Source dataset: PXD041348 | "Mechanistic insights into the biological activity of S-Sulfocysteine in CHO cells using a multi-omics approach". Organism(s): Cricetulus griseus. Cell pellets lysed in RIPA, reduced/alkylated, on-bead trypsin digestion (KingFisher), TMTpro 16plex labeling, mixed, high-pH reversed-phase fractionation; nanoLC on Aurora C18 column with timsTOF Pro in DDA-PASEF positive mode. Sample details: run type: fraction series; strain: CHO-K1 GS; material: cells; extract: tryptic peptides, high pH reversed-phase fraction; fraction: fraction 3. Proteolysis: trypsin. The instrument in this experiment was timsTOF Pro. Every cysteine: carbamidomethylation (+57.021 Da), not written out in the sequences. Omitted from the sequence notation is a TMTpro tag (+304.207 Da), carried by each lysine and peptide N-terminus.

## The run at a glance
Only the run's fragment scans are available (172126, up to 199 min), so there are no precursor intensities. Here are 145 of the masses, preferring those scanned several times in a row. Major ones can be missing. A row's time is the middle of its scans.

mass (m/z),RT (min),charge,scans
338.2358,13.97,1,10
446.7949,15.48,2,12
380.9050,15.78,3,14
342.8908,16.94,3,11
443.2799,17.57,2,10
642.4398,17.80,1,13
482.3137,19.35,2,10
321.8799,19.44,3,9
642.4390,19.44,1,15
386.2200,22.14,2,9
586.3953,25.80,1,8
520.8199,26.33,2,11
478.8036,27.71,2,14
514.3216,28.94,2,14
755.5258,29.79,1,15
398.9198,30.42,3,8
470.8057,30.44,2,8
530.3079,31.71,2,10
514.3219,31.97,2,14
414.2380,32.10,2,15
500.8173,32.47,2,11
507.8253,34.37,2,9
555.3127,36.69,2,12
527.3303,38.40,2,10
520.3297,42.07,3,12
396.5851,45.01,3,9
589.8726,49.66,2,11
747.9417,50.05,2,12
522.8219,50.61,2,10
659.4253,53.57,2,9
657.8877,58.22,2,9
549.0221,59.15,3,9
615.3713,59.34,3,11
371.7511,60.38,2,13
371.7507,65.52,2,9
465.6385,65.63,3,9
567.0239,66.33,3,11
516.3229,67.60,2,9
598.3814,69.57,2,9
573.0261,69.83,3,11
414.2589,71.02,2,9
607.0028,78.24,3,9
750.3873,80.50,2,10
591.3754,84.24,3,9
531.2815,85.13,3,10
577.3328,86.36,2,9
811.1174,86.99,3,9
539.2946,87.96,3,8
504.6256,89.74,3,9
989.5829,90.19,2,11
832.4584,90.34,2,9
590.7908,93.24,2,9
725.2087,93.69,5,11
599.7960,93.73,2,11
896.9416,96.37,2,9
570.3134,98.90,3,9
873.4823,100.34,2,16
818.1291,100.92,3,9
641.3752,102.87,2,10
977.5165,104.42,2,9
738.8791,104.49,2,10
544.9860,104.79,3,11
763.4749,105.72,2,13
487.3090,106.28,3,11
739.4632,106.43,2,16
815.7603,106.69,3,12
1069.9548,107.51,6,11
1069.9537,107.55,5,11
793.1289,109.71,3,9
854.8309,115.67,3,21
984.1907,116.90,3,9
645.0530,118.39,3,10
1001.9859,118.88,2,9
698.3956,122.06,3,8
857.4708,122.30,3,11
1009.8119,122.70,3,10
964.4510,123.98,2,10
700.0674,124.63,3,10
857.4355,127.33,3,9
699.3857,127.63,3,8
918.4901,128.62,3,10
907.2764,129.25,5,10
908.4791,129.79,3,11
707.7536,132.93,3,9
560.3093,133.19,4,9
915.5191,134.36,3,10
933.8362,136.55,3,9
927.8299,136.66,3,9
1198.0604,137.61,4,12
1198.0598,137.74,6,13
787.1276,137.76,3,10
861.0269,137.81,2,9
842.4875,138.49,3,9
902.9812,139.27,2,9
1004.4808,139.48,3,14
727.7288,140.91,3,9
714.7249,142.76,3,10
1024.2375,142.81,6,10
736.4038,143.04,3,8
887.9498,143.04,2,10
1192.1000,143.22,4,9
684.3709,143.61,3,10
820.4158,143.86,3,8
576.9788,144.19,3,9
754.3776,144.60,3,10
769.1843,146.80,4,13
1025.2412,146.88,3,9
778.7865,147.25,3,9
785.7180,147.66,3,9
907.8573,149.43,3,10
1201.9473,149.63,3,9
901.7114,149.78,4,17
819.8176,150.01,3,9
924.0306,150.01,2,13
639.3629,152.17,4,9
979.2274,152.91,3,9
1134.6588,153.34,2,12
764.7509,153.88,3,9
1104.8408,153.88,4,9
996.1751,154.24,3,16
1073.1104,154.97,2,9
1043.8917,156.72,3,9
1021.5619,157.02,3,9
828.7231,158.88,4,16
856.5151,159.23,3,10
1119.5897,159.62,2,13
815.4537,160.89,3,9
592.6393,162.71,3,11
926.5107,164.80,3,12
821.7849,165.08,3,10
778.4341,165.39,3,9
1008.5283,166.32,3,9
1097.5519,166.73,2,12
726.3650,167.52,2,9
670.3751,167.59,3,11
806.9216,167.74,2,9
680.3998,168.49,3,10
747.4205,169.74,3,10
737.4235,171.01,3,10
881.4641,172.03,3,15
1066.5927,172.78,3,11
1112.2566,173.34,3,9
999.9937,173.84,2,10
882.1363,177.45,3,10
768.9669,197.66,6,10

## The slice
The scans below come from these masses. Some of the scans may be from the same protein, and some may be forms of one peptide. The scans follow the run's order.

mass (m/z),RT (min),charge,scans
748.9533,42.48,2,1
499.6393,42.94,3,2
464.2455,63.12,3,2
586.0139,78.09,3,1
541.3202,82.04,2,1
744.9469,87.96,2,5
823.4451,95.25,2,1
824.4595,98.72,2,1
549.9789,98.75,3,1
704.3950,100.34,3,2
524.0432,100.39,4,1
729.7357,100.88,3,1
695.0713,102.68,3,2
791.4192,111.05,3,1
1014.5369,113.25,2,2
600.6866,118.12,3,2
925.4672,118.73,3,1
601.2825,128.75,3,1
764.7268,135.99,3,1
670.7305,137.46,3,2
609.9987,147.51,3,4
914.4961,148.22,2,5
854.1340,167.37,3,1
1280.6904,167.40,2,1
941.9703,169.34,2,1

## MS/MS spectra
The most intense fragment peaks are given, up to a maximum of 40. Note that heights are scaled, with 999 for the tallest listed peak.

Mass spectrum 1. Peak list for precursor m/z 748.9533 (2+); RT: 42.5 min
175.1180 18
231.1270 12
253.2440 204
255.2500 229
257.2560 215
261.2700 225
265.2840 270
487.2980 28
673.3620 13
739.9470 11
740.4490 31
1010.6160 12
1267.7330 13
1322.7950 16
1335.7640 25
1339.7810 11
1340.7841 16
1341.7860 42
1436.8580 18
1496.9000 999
Fragment annotation:
175.1180 y1
487.2980 y4
673.3620 y6
739.9470 precursor-H2O++
740.4490 precursor-NH3++
1010.6160 b4
1322.7950 b7
1496.9000 precursor
Candidates:
#1 SKGEQIAR | fairly high

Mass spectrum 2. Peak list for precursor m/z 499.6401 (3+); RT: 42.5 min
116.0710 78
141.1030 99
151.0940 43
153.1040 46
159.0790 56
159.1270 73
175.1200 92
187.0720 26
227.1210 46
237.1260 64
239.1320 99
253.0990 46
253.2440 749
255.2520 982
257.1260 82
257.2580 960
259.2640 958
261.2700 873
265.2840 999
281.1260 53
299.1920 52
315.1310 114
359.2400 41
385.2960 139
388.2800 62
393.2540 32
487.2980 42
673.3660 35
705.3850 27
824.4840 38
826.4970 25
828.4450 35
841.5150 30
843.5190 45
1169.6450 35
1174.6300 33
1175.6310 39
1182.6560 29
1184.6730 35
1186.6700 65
The same neutral mass as scan 1, in a different charge state and at about the same time. Shared peaks include that scan's y1, y4 and y6.
Fragment annotation:
175.1200 y1
359.2400 y3
487.2980 y4
673.3660 y6
Candidates:
#1 SKGEQIAR | fairly high

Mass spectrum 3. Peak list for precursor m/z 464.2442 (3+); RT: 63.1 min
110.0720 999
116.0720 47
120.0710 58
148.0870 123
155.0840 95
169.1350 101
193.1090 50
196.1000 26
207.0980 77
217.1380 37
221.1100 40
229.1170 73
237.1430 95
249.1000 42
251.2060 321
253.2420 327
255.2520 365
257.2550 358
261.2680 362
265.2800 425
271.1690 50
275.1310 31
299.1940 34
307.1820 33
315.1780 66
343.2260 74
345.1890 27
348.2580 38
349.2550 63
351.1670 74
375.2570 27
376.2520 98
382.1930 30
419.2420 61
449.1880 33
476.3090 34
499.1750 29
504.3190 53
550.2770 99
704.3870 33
Fragment annotation:
110.0720 imm(H)
348.2580 a1
376.2520 b1
419.2420 y3
476.3090 a2
504.3190 b2
550.2770 y4
704.3870 b4
Candidates:
#1 AQAEHMLMR | fairly high

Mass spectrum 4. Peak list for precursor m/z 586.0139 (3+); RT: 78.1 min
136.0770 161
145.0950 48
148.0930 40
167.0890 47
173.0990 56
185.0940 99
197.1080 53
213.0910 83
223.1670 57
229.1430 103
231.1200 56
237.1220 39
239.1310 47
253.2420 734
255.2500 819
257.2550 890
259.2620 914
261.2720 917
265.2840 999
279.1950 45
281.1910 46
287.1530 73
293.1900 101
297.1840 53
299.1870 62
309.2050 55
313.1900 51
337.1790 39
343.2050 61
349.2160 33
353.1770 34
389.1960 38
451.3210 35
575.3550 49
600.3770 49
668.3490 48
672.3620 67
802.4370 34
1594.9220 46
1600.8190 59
Fragment annotation:
136.0770 imm(Y)
309.2050 b3++
349.2160 b4-NH3++
451.3210 y1
600.3770 b3-NH3
Candidates:
#1 VGRPDEIYAK | low

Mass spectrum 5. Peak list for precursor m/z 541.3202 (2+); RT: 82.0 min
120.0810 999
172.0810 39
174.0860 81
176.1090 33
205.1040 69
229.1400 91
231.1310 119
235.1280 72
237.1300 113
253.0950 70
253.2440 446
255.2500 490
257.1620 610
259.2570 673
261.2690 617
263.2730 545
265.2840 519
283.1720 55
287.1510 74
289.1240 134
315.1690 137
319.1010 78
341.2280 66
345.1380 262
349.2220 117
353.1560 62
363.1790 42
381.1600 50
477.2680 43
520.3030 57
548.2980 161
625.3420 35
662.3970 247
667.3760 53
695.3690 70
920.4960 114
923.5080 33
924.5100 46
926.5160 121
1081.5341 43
Fragment annotation:
120.0810 imm(F)
257.1620 y2-NH3
477.2680 b2
520.3030 a3
548.2980 b3
662.3970 y6
667.3760 a4
695.3690 b4
Candidates:
#1 DGAFLVR | fairly high

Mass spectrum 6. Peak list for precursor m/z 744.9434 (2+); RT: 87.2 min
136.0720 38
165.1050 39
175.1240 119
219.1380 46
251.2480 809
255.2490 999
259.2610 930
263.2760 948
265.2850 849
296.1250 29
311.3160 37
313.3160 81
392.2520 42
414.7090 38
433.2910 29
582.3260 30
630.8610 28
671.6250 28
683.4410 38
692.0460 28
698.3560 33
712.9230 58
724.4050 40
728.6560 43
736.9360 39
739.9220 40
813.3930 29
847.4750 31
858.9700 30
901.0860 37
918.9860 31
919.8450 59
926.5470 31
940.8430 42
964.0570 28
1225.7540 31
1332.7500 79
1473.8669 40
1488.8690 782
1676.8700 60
Fragment annotation: nothing assigned
Candidates: unknown

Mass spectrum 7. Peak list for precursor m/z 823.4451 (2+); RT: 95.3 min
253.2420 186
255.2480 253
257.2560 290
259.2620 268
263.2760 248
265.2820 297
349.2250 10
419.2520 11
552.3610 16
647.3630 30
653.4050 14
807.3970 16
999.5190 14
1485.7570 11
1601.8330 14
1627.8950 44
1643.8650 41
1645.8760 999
Fragment annotation:
419.2520 b1
552.3610 y2
647.3630 b3
653.4050 y3
807.3970 b4
999.5190 y5
1645.8760 precursor
Candidates:
#1 NIDCWTTK | fairly high

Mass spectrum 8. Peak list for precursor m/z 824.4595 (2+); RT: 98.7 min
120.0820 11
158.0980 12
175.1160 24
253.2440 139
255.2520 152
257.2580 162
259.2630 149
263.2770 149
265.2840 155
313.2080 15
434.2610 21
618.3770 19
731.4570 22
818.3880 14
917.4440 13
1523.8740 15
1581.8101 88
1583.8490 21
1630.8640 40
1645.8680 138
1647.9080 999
Fragment annotation:
175.1160 y1
434.2610 b1
618.3770 b3
731.4570 b4
818.3880 y8
917.4440 y9
1647.9080 precursor
Candidates:
#1 EALIVGGVGCNVR | fairly high

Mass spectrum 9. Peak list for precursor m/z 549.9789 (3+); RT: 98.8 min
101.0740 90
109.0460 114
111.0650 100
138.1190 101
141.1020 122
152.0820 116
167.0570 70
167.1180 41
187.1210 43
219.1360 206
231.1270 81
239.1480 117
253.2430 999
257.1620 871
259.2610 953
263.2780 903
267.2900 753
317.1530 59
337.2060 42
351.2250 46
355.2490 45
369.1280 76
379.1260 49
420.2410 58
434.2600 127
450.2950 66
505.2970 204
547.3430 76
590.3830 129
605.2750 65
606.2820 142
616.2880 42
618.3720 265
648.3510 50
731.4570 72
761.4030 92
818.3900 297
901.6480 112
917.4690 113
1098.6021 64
Same neutral mass as scan 8, at another charge and at about the same time. The peaks in common include that scan's b1, b3, b4 and y8.
Fragment annotation:
257.1620 y2-NH3
434.2600 b1
505.2970 b2
590.3830 a3
605.2750 y5
618.3720 b3
731.4570 b4
818.3900 y8
917.4690 y9
Candidates:
#1 EALIVGGVGCNVR | high

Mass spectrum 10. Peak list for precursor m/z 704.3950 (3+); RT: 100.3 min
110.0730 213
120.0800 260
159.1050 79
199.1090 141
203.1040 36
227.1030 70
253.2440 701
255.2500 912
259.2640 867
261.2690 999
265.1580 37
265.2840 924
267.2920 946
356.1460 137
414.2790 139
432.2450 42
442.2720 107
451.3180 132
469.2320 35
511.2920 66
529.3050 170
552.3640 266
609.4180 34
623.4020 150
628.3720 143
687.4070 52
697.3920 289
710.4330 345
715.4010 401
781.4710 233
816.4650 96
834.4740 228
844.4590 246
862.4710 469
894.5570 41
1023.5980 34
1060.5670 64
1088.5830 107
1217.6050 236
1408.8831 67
Fragment annotation:
110.0730 imm(H)
120.0800 imm(F)
265.1580 b2++
356.1460 int(PEE)
414.2790 a1
442.2720 b1
451.3180 y1
511.2920 b2-H2O
529.3050 b2
552.3640 y2
623.4020 y3
628.3720 b3
687.4070 a4
697.3920 b4-H2O
710.4330 y4
715.4010 b4
781.4710 y5
834.4740 a5
844.4590 b5-H2O
862.4710 b5
894.5570 y6
1023.5980 y7
1217.6050 b8
Candidates:
#1 HSVSFPEELASATK | high

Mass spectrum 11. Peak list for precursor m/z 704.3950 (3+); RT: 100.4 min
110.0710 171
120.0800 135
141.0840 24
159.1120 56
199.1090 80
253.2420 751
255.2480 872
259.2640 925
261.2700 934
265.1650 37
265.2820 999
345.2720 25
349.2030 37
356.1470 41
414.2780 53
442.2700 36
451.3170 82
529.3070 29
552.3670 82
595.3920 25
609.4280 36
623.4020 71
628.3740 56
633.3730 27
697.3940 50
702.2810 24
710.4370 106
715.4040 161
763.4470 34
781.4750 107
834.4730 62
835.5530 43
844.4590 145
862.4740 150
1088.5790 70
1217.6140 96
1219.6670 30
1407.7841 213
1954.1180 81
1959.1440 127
Same precursor as scan 10 and at about the same time. Shared peaks include that scan's b4, b5, b8, y1, y2, y3, y4 and y5.
Fragment annotation:
110.0710 imm(H)
120.0800 imm(F)
349.2030 b4-H2O++
356.1470 int(PEE)
414.2780 a1
442.2700 b1
451.3170 y1
529.3070 b2
552.3670 y2
623.4020 y3
628.3740 b3
697.3940 b4-H2O
710.4370 y4
715.4040 b4
781.4750 y5
844.4590 b5-H2O
862.4740 b5
1088.5790 b7
1217.6140 b8
Candidates:
#1 HSVSFPEELASATK | high

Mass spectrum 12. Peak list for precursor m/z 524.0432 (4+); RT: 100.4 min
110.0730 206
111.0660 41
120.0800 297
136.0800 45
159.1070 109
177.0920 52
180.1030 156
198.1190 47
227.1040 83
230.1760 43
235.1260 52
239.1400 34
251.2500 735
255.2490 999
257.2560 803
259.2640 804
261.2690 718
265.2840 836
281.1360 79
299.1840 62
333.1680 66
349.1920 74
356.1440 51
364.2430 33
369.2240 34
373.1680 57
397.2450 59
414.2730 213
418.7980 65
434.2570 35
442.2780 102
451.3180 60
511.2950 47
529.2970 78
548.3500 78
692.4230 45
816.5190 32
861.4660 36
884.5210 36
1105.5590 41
Fragment annotation: nothing assigned
Candidates: no confident match

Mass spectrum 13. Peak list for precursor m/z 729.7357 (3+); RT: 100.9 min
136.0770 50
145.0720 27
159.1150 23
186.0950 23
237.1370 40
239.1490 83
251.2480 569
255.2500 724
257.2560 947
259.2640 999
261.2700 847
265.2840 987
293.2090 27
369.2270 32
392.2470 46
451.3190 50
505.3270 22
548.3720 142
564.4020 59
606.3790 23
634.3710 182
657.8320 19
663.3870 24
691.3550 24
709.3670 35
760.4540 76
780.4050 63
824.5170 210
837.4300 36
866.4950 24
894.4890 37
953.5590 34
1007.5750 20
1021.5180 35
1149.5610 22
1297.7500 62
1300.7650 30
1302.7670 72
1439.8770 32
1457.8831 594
Fragment annotation:
392.2470 b1
451.3190 y1
548.3720 y2
691.3550 b4-H2O
709.3670 b4
760.4540 y4
780.4050 b5
837.4300 b6
1021.5180 b8-H2O
1149.5610 b9-H2O
Candidates:
#1 SESTAGTTQFIPDPK | fairly high
Likely co-fragmented peptide: SIEPYLK (2+), giving b2 505.3270, y2 564.4020, b3 634.3710, y4 824.5170, b5 894.4890, y5 953.5590, b6 1007.5750

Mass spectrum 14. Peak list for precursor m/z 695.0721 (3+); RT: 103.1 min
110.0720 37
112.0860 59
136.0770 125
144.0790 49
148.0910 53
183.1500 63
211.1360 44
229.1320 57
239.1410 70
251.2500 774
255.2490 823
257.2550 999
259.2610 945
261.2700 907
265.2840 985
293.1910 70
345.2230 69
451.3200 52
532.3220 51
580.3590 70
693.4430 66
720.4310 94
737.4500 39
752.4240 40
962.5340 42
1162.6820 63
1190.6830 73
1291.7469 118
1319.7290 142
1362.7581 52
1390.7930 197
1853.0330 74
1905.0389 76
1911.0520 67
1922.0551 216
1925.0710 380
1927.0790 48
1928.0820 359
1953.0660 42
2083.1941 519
Fragment annotation:
112.0860 imm(R-NH3)
136.0770 imm(Y)
451.3200 y1
580.3590 y2
693.4430 y3
720.4310 b3-NH3
737.4500 b3
752.4240 b10++
1162.6820 a7
1190.6830 b7
1319.7290 b8
2083.1941 precursor
Candidates:
#1 LRYPINEEALEK | fairly high

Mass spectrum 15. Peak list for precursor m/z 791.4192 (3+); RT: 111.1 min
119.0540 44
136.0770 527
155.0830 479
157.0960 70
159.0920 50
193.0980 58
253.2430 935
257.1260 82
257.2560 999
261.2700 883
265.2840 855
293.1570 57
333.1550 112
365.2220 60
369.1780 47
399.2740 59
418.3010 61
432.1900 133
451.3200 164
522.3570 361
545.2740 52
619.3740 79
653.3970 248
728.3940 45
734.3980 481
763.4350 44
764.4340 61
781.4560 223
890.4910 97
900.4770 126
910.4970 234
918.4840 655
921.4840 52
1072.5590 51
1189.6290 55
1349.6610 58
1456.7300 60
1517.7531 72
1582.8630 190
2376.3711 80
Fragment annotation:
136.0770 imm(Y)
418.3010 b1
432.1900 int(PGYN)
451.3200 y1
522.3570 y2
545.2740 int(PGYNI)
619.3740 b3
653.3970 y3
734.3980 b4
764.4340 y4-NH3
781.4560 y4
890.4910 a6
900.4770 b6-H2O
910.4970 y5
918.4840 b6
1072.5590 b8
1349.6610 b10
Candidates:
#1 ISNDPSPGYNIEQMAK | high

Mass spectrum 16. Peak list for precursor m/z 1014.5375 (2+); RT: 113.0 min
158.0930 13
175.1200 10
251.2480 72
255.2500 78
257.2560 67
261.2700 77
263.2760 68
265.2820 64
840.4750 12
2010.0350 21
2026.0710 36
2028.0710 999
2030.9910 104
Fragment annotation:
158.0930 y1-NH3
175.1200 y1
840.4750 b5
2028.0710 precursor
Candidates:
#1 TYVTAPGTGFLPGDTAR | low

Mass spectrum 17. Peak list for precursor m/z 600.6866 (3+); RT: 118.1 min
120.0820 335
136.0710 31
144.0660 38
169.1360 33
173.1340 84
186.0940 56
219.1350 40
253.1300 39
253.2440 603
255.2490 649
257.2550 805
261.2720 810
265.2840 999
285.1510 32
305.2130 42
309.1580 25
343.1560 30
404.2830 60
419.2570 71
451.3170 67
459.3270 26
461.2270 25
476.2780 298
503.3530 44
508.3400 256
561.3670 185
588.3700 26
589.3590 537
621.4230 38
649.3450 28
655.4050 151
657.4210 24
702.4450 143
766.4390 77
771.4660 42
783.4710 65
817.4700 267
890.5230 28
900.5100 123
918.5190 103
Fragment annotation:
120.0820 imm(F)
305.2130 intact tag
419.2570 b1
451.3170 y1
476.2780 b2
508.3400 y2
561.3670 a3
589.3590 b3
655.4050 y3
702.4450 b4
766.4390 y4-NH3
783.4710 y4
817.4700 b5
890.5230 a6
900.5100 b6-H2O
918.5190 b6
Candidates:
#1 NGIIDTVQFGK | high

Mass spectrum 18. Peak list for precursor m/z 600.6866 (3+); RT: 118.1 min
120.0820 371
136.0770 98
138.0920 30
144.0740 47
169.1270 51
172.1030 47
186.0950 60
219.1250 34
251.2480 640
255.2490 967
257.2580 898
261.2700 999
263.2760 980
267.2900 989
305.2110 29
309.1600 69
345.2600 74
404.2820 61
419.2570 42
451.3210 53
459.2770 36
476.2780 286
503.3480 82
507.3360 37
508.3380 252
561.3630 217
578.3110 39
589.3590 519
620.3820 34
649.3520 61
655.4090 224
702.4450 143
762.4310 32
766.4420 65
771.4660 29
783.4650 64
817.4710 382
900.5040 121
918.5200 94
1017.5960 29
Same precursor as scan 17 and at about the same time. Shared peaks include scan 17's b3, b4, b5, b6, y1, y2, y3 and y4.
Fragment annotation:
120.0820 imm(F)
419.2570 b1
451.3210 y1
476.2780 b2
508.3380 y2
561.3630 a3
589.3590 b3
655.4090 y3
702.4450 b4
766.4420 y4-NH3
783.4650 y4
817.4710 b5
900.5040 b6-H2O
918.5200 b6
1017.5960 b7
Candidates:
#1 NGIIDTVQFGK | high

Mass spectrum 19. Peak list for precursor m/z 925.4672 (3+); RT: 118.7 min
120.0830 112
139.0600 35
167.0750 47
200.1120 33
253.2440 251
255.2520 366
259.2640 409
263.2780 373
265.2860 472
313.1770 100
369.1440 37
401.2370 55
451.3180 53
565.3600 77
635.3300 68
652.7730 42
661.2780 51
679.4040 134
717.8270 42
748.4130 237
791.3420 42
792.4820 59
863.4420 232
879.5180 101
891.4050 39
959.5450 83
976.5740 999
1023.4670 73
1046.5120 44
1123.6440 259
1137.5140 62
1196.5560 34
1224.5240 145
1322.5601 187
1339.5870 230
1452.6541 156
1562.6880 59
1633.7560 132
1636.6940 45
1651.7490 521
Fragment annotation:
451.3180 y1
565.3600 y2
635.3300 b3
679.4040 y3
748.4130 b4
792.4820 y4
863.4420 b5
879.5180 y5
959.5450 y6-NH3
976.5740 y6
1023.4670 b6
1123.6440 y7
1137.5140 b7
1452.6541 b10
1562.6880 b11-H2O
1651.7490 b12
Candidates:
#1 SENLDCNSDLQAFPSLNNK | high

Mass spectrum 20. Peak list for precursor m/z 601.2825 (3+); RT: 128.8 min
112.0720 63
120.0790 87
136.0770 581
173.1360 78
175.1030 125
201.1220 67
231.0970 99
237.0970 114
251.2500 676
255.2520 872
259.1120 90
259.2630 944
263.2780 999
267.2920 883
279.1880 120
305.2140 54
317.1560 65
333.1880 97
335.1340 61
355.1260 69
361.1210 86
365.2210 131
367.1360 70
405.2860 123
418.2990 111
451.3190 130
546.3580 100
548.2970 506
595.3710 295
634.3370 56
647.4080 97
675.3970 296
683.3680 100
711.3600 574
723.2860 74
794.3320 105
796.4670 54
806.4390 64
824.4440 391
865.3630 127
Fragment annotation:
305.2140 intact tag
418.2990 b1
546.3580 b2
647.4080 a3
675.3970 b3
723.2860 y5
794.3320 y6
806.4390 b4
865.3630 y7
Candidates:
#1 LQEMMAAMCQER | fairly high
Likely co-fragmented peptide: GADYLVTEVENGGSLGSK (4+), giving y1 451.3190, b3 548.2970, y3 595.3710, b4 711.3600, b5 824.4440

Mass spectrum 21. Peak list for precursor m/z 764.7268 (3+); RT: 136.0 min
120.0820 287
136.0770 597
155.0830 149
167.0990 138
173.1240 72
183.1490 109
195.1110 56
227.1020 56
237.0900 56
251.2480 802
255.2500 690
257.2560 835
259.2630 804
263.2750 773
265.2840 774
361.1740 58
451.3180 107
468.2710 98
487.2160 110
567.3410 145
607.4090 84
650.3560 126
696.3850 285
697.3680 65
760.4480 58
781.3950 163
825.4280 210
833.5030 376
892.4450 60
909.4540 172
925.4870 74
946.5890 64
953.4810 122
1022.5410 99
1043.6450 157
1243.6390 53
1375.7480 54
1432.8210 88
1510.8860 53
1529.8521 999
Fragment annotation:
120.0820 imm(F)
136.0770 imm(Y)
468.2710 b1
567.3410 b2
650.3560 y6
696.3850 b3
781.3950 y7
825.4280 b4
909.4540 y8
925.4870 a5
953.4810 b5
1022.5410 y9
Candidates:
#1 YVEEQPGYLQMGFASIR | high

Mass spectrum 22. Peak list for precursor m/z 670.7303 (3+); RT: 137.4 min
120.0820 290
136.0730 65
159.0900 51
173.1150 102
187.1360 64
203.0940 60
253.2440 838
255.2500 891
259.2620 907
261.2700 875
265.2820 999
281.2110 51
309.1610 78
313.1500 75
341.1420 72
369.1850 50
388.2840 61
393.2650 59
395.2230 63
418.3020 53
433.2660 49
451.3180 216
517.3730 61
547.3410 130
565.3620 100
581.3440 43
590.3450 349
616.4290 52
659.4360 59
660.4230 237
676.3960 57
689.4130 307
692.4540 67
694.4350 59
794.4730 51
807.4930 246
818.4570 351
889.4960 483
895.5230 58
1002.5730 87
Fragment annotation:
451.3180 y1
565.3620 y2
590.3450 b3
676.3960 y3-NH3
689.4130 b4
794.4730 y4
818.4570 b5
889.4960 b6
895.5230 y5
1002.5730 b7
Candidates:
#1 VADVEALLTTQNK | high

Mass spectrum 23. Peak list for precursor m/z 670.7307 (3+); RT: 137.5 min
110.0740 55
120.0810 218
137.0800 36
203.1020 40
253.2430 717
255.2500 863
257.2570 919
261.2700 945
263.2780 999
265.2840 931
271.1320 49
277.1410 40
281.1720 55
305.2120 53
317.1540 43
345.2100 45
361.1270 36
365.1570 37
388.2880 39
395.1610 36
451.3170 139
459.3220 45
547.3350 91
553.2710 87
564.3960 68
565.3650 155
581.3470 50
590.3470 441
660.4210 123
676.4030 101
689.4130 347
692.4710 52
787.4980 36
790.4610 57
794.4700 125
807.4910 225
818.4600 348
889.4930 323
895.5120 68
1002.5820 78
Same precursor as scan 22 and at about the same time. Recurring here: scan 22's b4, b5, b6, b7, y1, y2, y4 and y5.
Fragment annotation:
305.2120 intact tag
451.3170 y1
565.3650 y2
590.3470 b3
676.4030 y3-NH3
689.4130 b4
790.4610 a5
794.4700 y4
818.4600 b5
889.4930 b6
895.5120 y5
1002.5820 b7
Candidates:
#1 VADVEALLTTQNK | high

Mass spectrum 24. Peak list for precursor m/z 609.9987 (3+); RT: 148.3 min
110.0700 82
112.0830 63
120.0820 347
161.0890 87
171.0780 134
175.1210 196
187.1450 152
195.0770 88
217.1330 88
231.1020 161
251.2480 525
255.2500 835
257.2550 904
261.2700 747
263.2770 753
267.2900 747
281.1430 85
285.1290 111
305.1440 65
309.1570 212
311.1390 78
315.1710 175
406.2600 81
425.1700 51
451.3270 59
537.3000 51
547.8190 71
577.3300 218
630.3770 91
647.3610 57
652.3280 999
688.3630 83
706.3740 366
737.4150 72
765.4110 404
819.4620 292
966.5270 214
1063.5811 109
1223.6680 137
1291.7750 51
Fragment annotation:
120.0820 imm(F)
175.1210 y1
406.2600 b1
537.3000 b2
577.3300 y5
652.3280 b3
688.3630 y6-H2O
706.3740 y6
737.4150 a4
765.4110 b4
819.4620 y7
966.5270 y8
1063.5811 y9
Candidates:
#1 TMDLPFLETSTLR | high

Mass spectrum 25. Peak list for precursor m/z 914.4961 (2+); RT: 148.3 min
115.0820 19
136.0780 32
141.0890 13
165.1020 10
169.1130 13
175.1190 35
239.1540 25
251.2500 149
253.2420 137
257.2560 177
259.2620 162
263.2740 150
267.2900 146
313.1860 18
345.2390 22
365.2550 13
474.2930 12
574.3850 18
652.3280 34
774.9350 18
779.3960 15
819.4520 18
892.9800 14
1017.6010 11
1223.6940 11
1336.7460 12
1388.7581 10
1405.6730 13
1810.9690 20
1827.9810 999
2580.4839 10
Same neutral mass as scan 24, in a different charge state and at about the same time. Recurring here: scan 24's b3, y1 and y7.
Fragment annotation:
175.1190 y1
652.3280 b3
819.4520 y7
1827.9810 precursor
Candidates:
#1 TMDLPFLETSTLR | fairly high

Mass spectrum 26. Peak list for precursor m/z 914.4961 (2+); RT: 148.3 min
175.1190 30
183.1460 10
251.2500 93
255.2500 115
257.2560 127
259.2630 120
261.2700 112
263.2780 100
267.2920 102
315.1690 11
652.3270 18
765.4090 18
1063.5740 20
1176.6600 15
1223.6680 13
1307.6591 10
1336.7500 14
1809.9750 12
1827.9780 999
Same neutral mass as scan 24, in a different charge state and at about the same time. The peaks in common include that scan's b3, b4, y1 and y9.
Fragment annotation:
175.1190 y1
652.3270 b3
765.4090 b4
1063.5740 y9
1176.6600 y10
1827.9780 precursor
Candidates:
#1 TMDLPFLETSTLR | fairly high

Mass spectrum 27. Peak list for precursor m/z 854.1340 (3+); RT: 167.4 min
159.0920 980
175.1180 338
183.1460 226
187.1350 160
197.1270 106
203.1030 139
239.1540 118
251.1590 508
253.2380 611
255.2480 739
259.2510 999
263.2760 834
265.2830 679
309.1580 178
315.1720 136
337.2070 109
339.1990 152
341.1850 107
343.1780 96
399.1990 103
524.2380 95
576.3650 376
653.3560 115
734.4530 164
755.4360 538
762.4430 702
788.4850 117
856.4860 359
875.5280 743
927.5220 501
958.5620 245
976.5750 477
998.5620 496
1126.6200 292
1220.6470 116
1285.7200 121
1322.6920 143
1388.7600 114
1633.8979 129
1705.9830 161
Fragment annotation:
159.0920 imm(W)
175.1180 y1
339.1990 int(PLQ)
576.3650 b3
734.4530 a4
755.4360 y6
762.4430 b4
856.4860 y7
875.5280 b5
927.5220 y8
958.5620 b6-H2O
976.5750 b6
998.5620 y9
1126.6200 y10
1220.6470 b8
Candidates:
#1 GLTWLTEDTLQAATPLQIER | high

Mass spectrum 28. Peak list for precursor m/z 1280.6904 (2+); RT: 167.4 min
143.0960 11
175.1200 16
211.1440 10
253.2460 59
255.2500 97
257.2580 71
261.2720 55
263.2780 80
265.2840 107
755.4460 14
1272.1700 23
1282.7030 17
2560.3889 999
Fragment annotation:
175.1200 y1
755.4460 y6
1272.1700 precursor-NH3++
2560.3889 precursor
Candidates:
#1 GLTWLTEDTLQAATPLQIER | low

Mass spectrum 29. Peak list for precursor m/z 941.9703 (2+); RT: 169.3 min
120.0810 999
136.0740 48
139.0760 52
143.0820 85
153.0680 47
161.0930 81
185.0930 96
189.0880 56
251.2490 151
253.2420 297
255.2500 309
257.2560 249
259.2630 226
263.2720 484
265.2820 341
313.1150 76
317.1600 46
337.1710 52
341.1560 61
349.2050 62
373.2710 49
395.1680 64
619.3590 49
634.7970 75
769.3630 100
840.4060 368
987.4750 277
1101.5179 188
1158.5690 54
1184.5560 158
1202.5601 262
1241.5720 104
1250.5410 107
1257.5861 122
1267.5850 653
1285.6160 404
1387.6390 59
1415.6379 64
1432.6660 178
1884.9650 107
Fragment annotation:
120.0810 imm(F)
161.0930 int(ST-CO)
189.0880 int(ST)
769.3630 b4
840.4060 b5
987.4750 b6
1101.5179 b7
1184.5560 b8-H2O
1202.5601 b8
1432.6660 b10-H2O
Candidates:
#1 FSDDAFNTTFISTI | medium

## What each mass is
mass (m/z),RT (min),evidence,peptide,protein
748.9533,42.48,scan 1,SKGEQIAR,Rab10
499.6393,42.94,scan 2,SKGEQIAR,Rab10
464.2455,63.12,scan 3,AQAEHMLMR,Plcg1
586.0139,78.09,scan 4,VGRPDEIYAK (uncertain),"Apool, if the peptide is right"
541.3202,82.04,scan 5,DGAFLVR,Plcg1
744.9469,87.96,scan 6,unassigned,-
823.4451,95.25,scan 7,NIDCWTTK,Fibulin-7 (G3H002)
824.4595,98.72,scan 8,EALIVGGVGCNVR,Osgep
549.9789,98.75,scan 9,EALIVGGVGCNVR,Osgep
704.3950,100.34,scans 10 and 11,HSVSFPEELASATK,Apool
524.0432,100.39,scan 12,unassigned,-
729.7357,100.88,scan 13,SESTAGTTQFIPDPK,Apool
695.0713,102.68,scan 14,LRYPINEEALEK,Plcg1
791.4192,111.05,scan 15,ISNDPSPGYNIEQMAK,Osgep
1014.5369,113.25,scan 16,TYVTAPGTGFLPGDTAR (uncertain),"Osgep, if the peptide is right"
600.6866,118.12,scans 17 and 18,NGIIDTVQFGK,Apool
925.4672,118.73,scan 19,SENLDCNSDLQAFPSLNNK,Fibulin-7 (G3H002)
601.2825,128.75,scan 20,LQEMMAAMCQER,Osgep
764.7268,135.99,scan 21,YVEEQPGYLQMGFASIR,Apool
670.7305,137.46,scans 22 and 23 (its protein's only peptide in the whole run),VADVEALLTTQNK,[heparan sulfate]-glucosamine N-sulfotransferase (G3GWP5) (rests on one peptide)
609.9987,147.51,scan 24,TMDLPFLETSTLR,Plcg1
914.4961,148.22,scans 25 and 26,TMDLPFLETSTLR,Plcg1
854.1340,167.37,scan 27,GLTWLTEDTLQAATPLQIER,Plcg1
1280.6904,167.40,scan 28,GLTWLTEDTLQAATPLQIER (uncertain),"Plcg1, if the peptide is right"
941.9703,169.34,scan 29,FSDDAFNTTFISTI (uncertain),"Rab10, if the peptide is right"

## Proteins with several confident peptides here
- Scans 3, 5, 14, 24, 25, 26 and 27: 5 peptides of 1-phosphatidylinositol 4,5-bisphosphate phosphodiesterase gamma (Plcg1, A0A9J7K9A8). These scans cover residues 136-155, 227-239, 677-685, 689-695 and 753-764 of its 1320 residues. Scan 28 may belong here too.
- Scans 7 and 19: 2 peptides of Fibulin-7 (I79_003452, G3H002). These scans cover residues 127-153 of its 766 residues.
- Scans 8, 9, 15 and 20: 3 peptides of N(6)-L-threonylcarbamoyladenine synthase (Osgep, A0A9J7J5G8). These scans cover residues 170-185 and 256-280 of its 373 residues. Scan 16 may belong here too.
- Scans 10, 11, 13, 17, 18 and 21: 4 peptides of MICOS complex subunit (Apool, A0A9J7GKX8). These scans cover residues 65-81, 100-110, 228-241 and 244-258 of its 277 residues. Scan 4 may belong here too.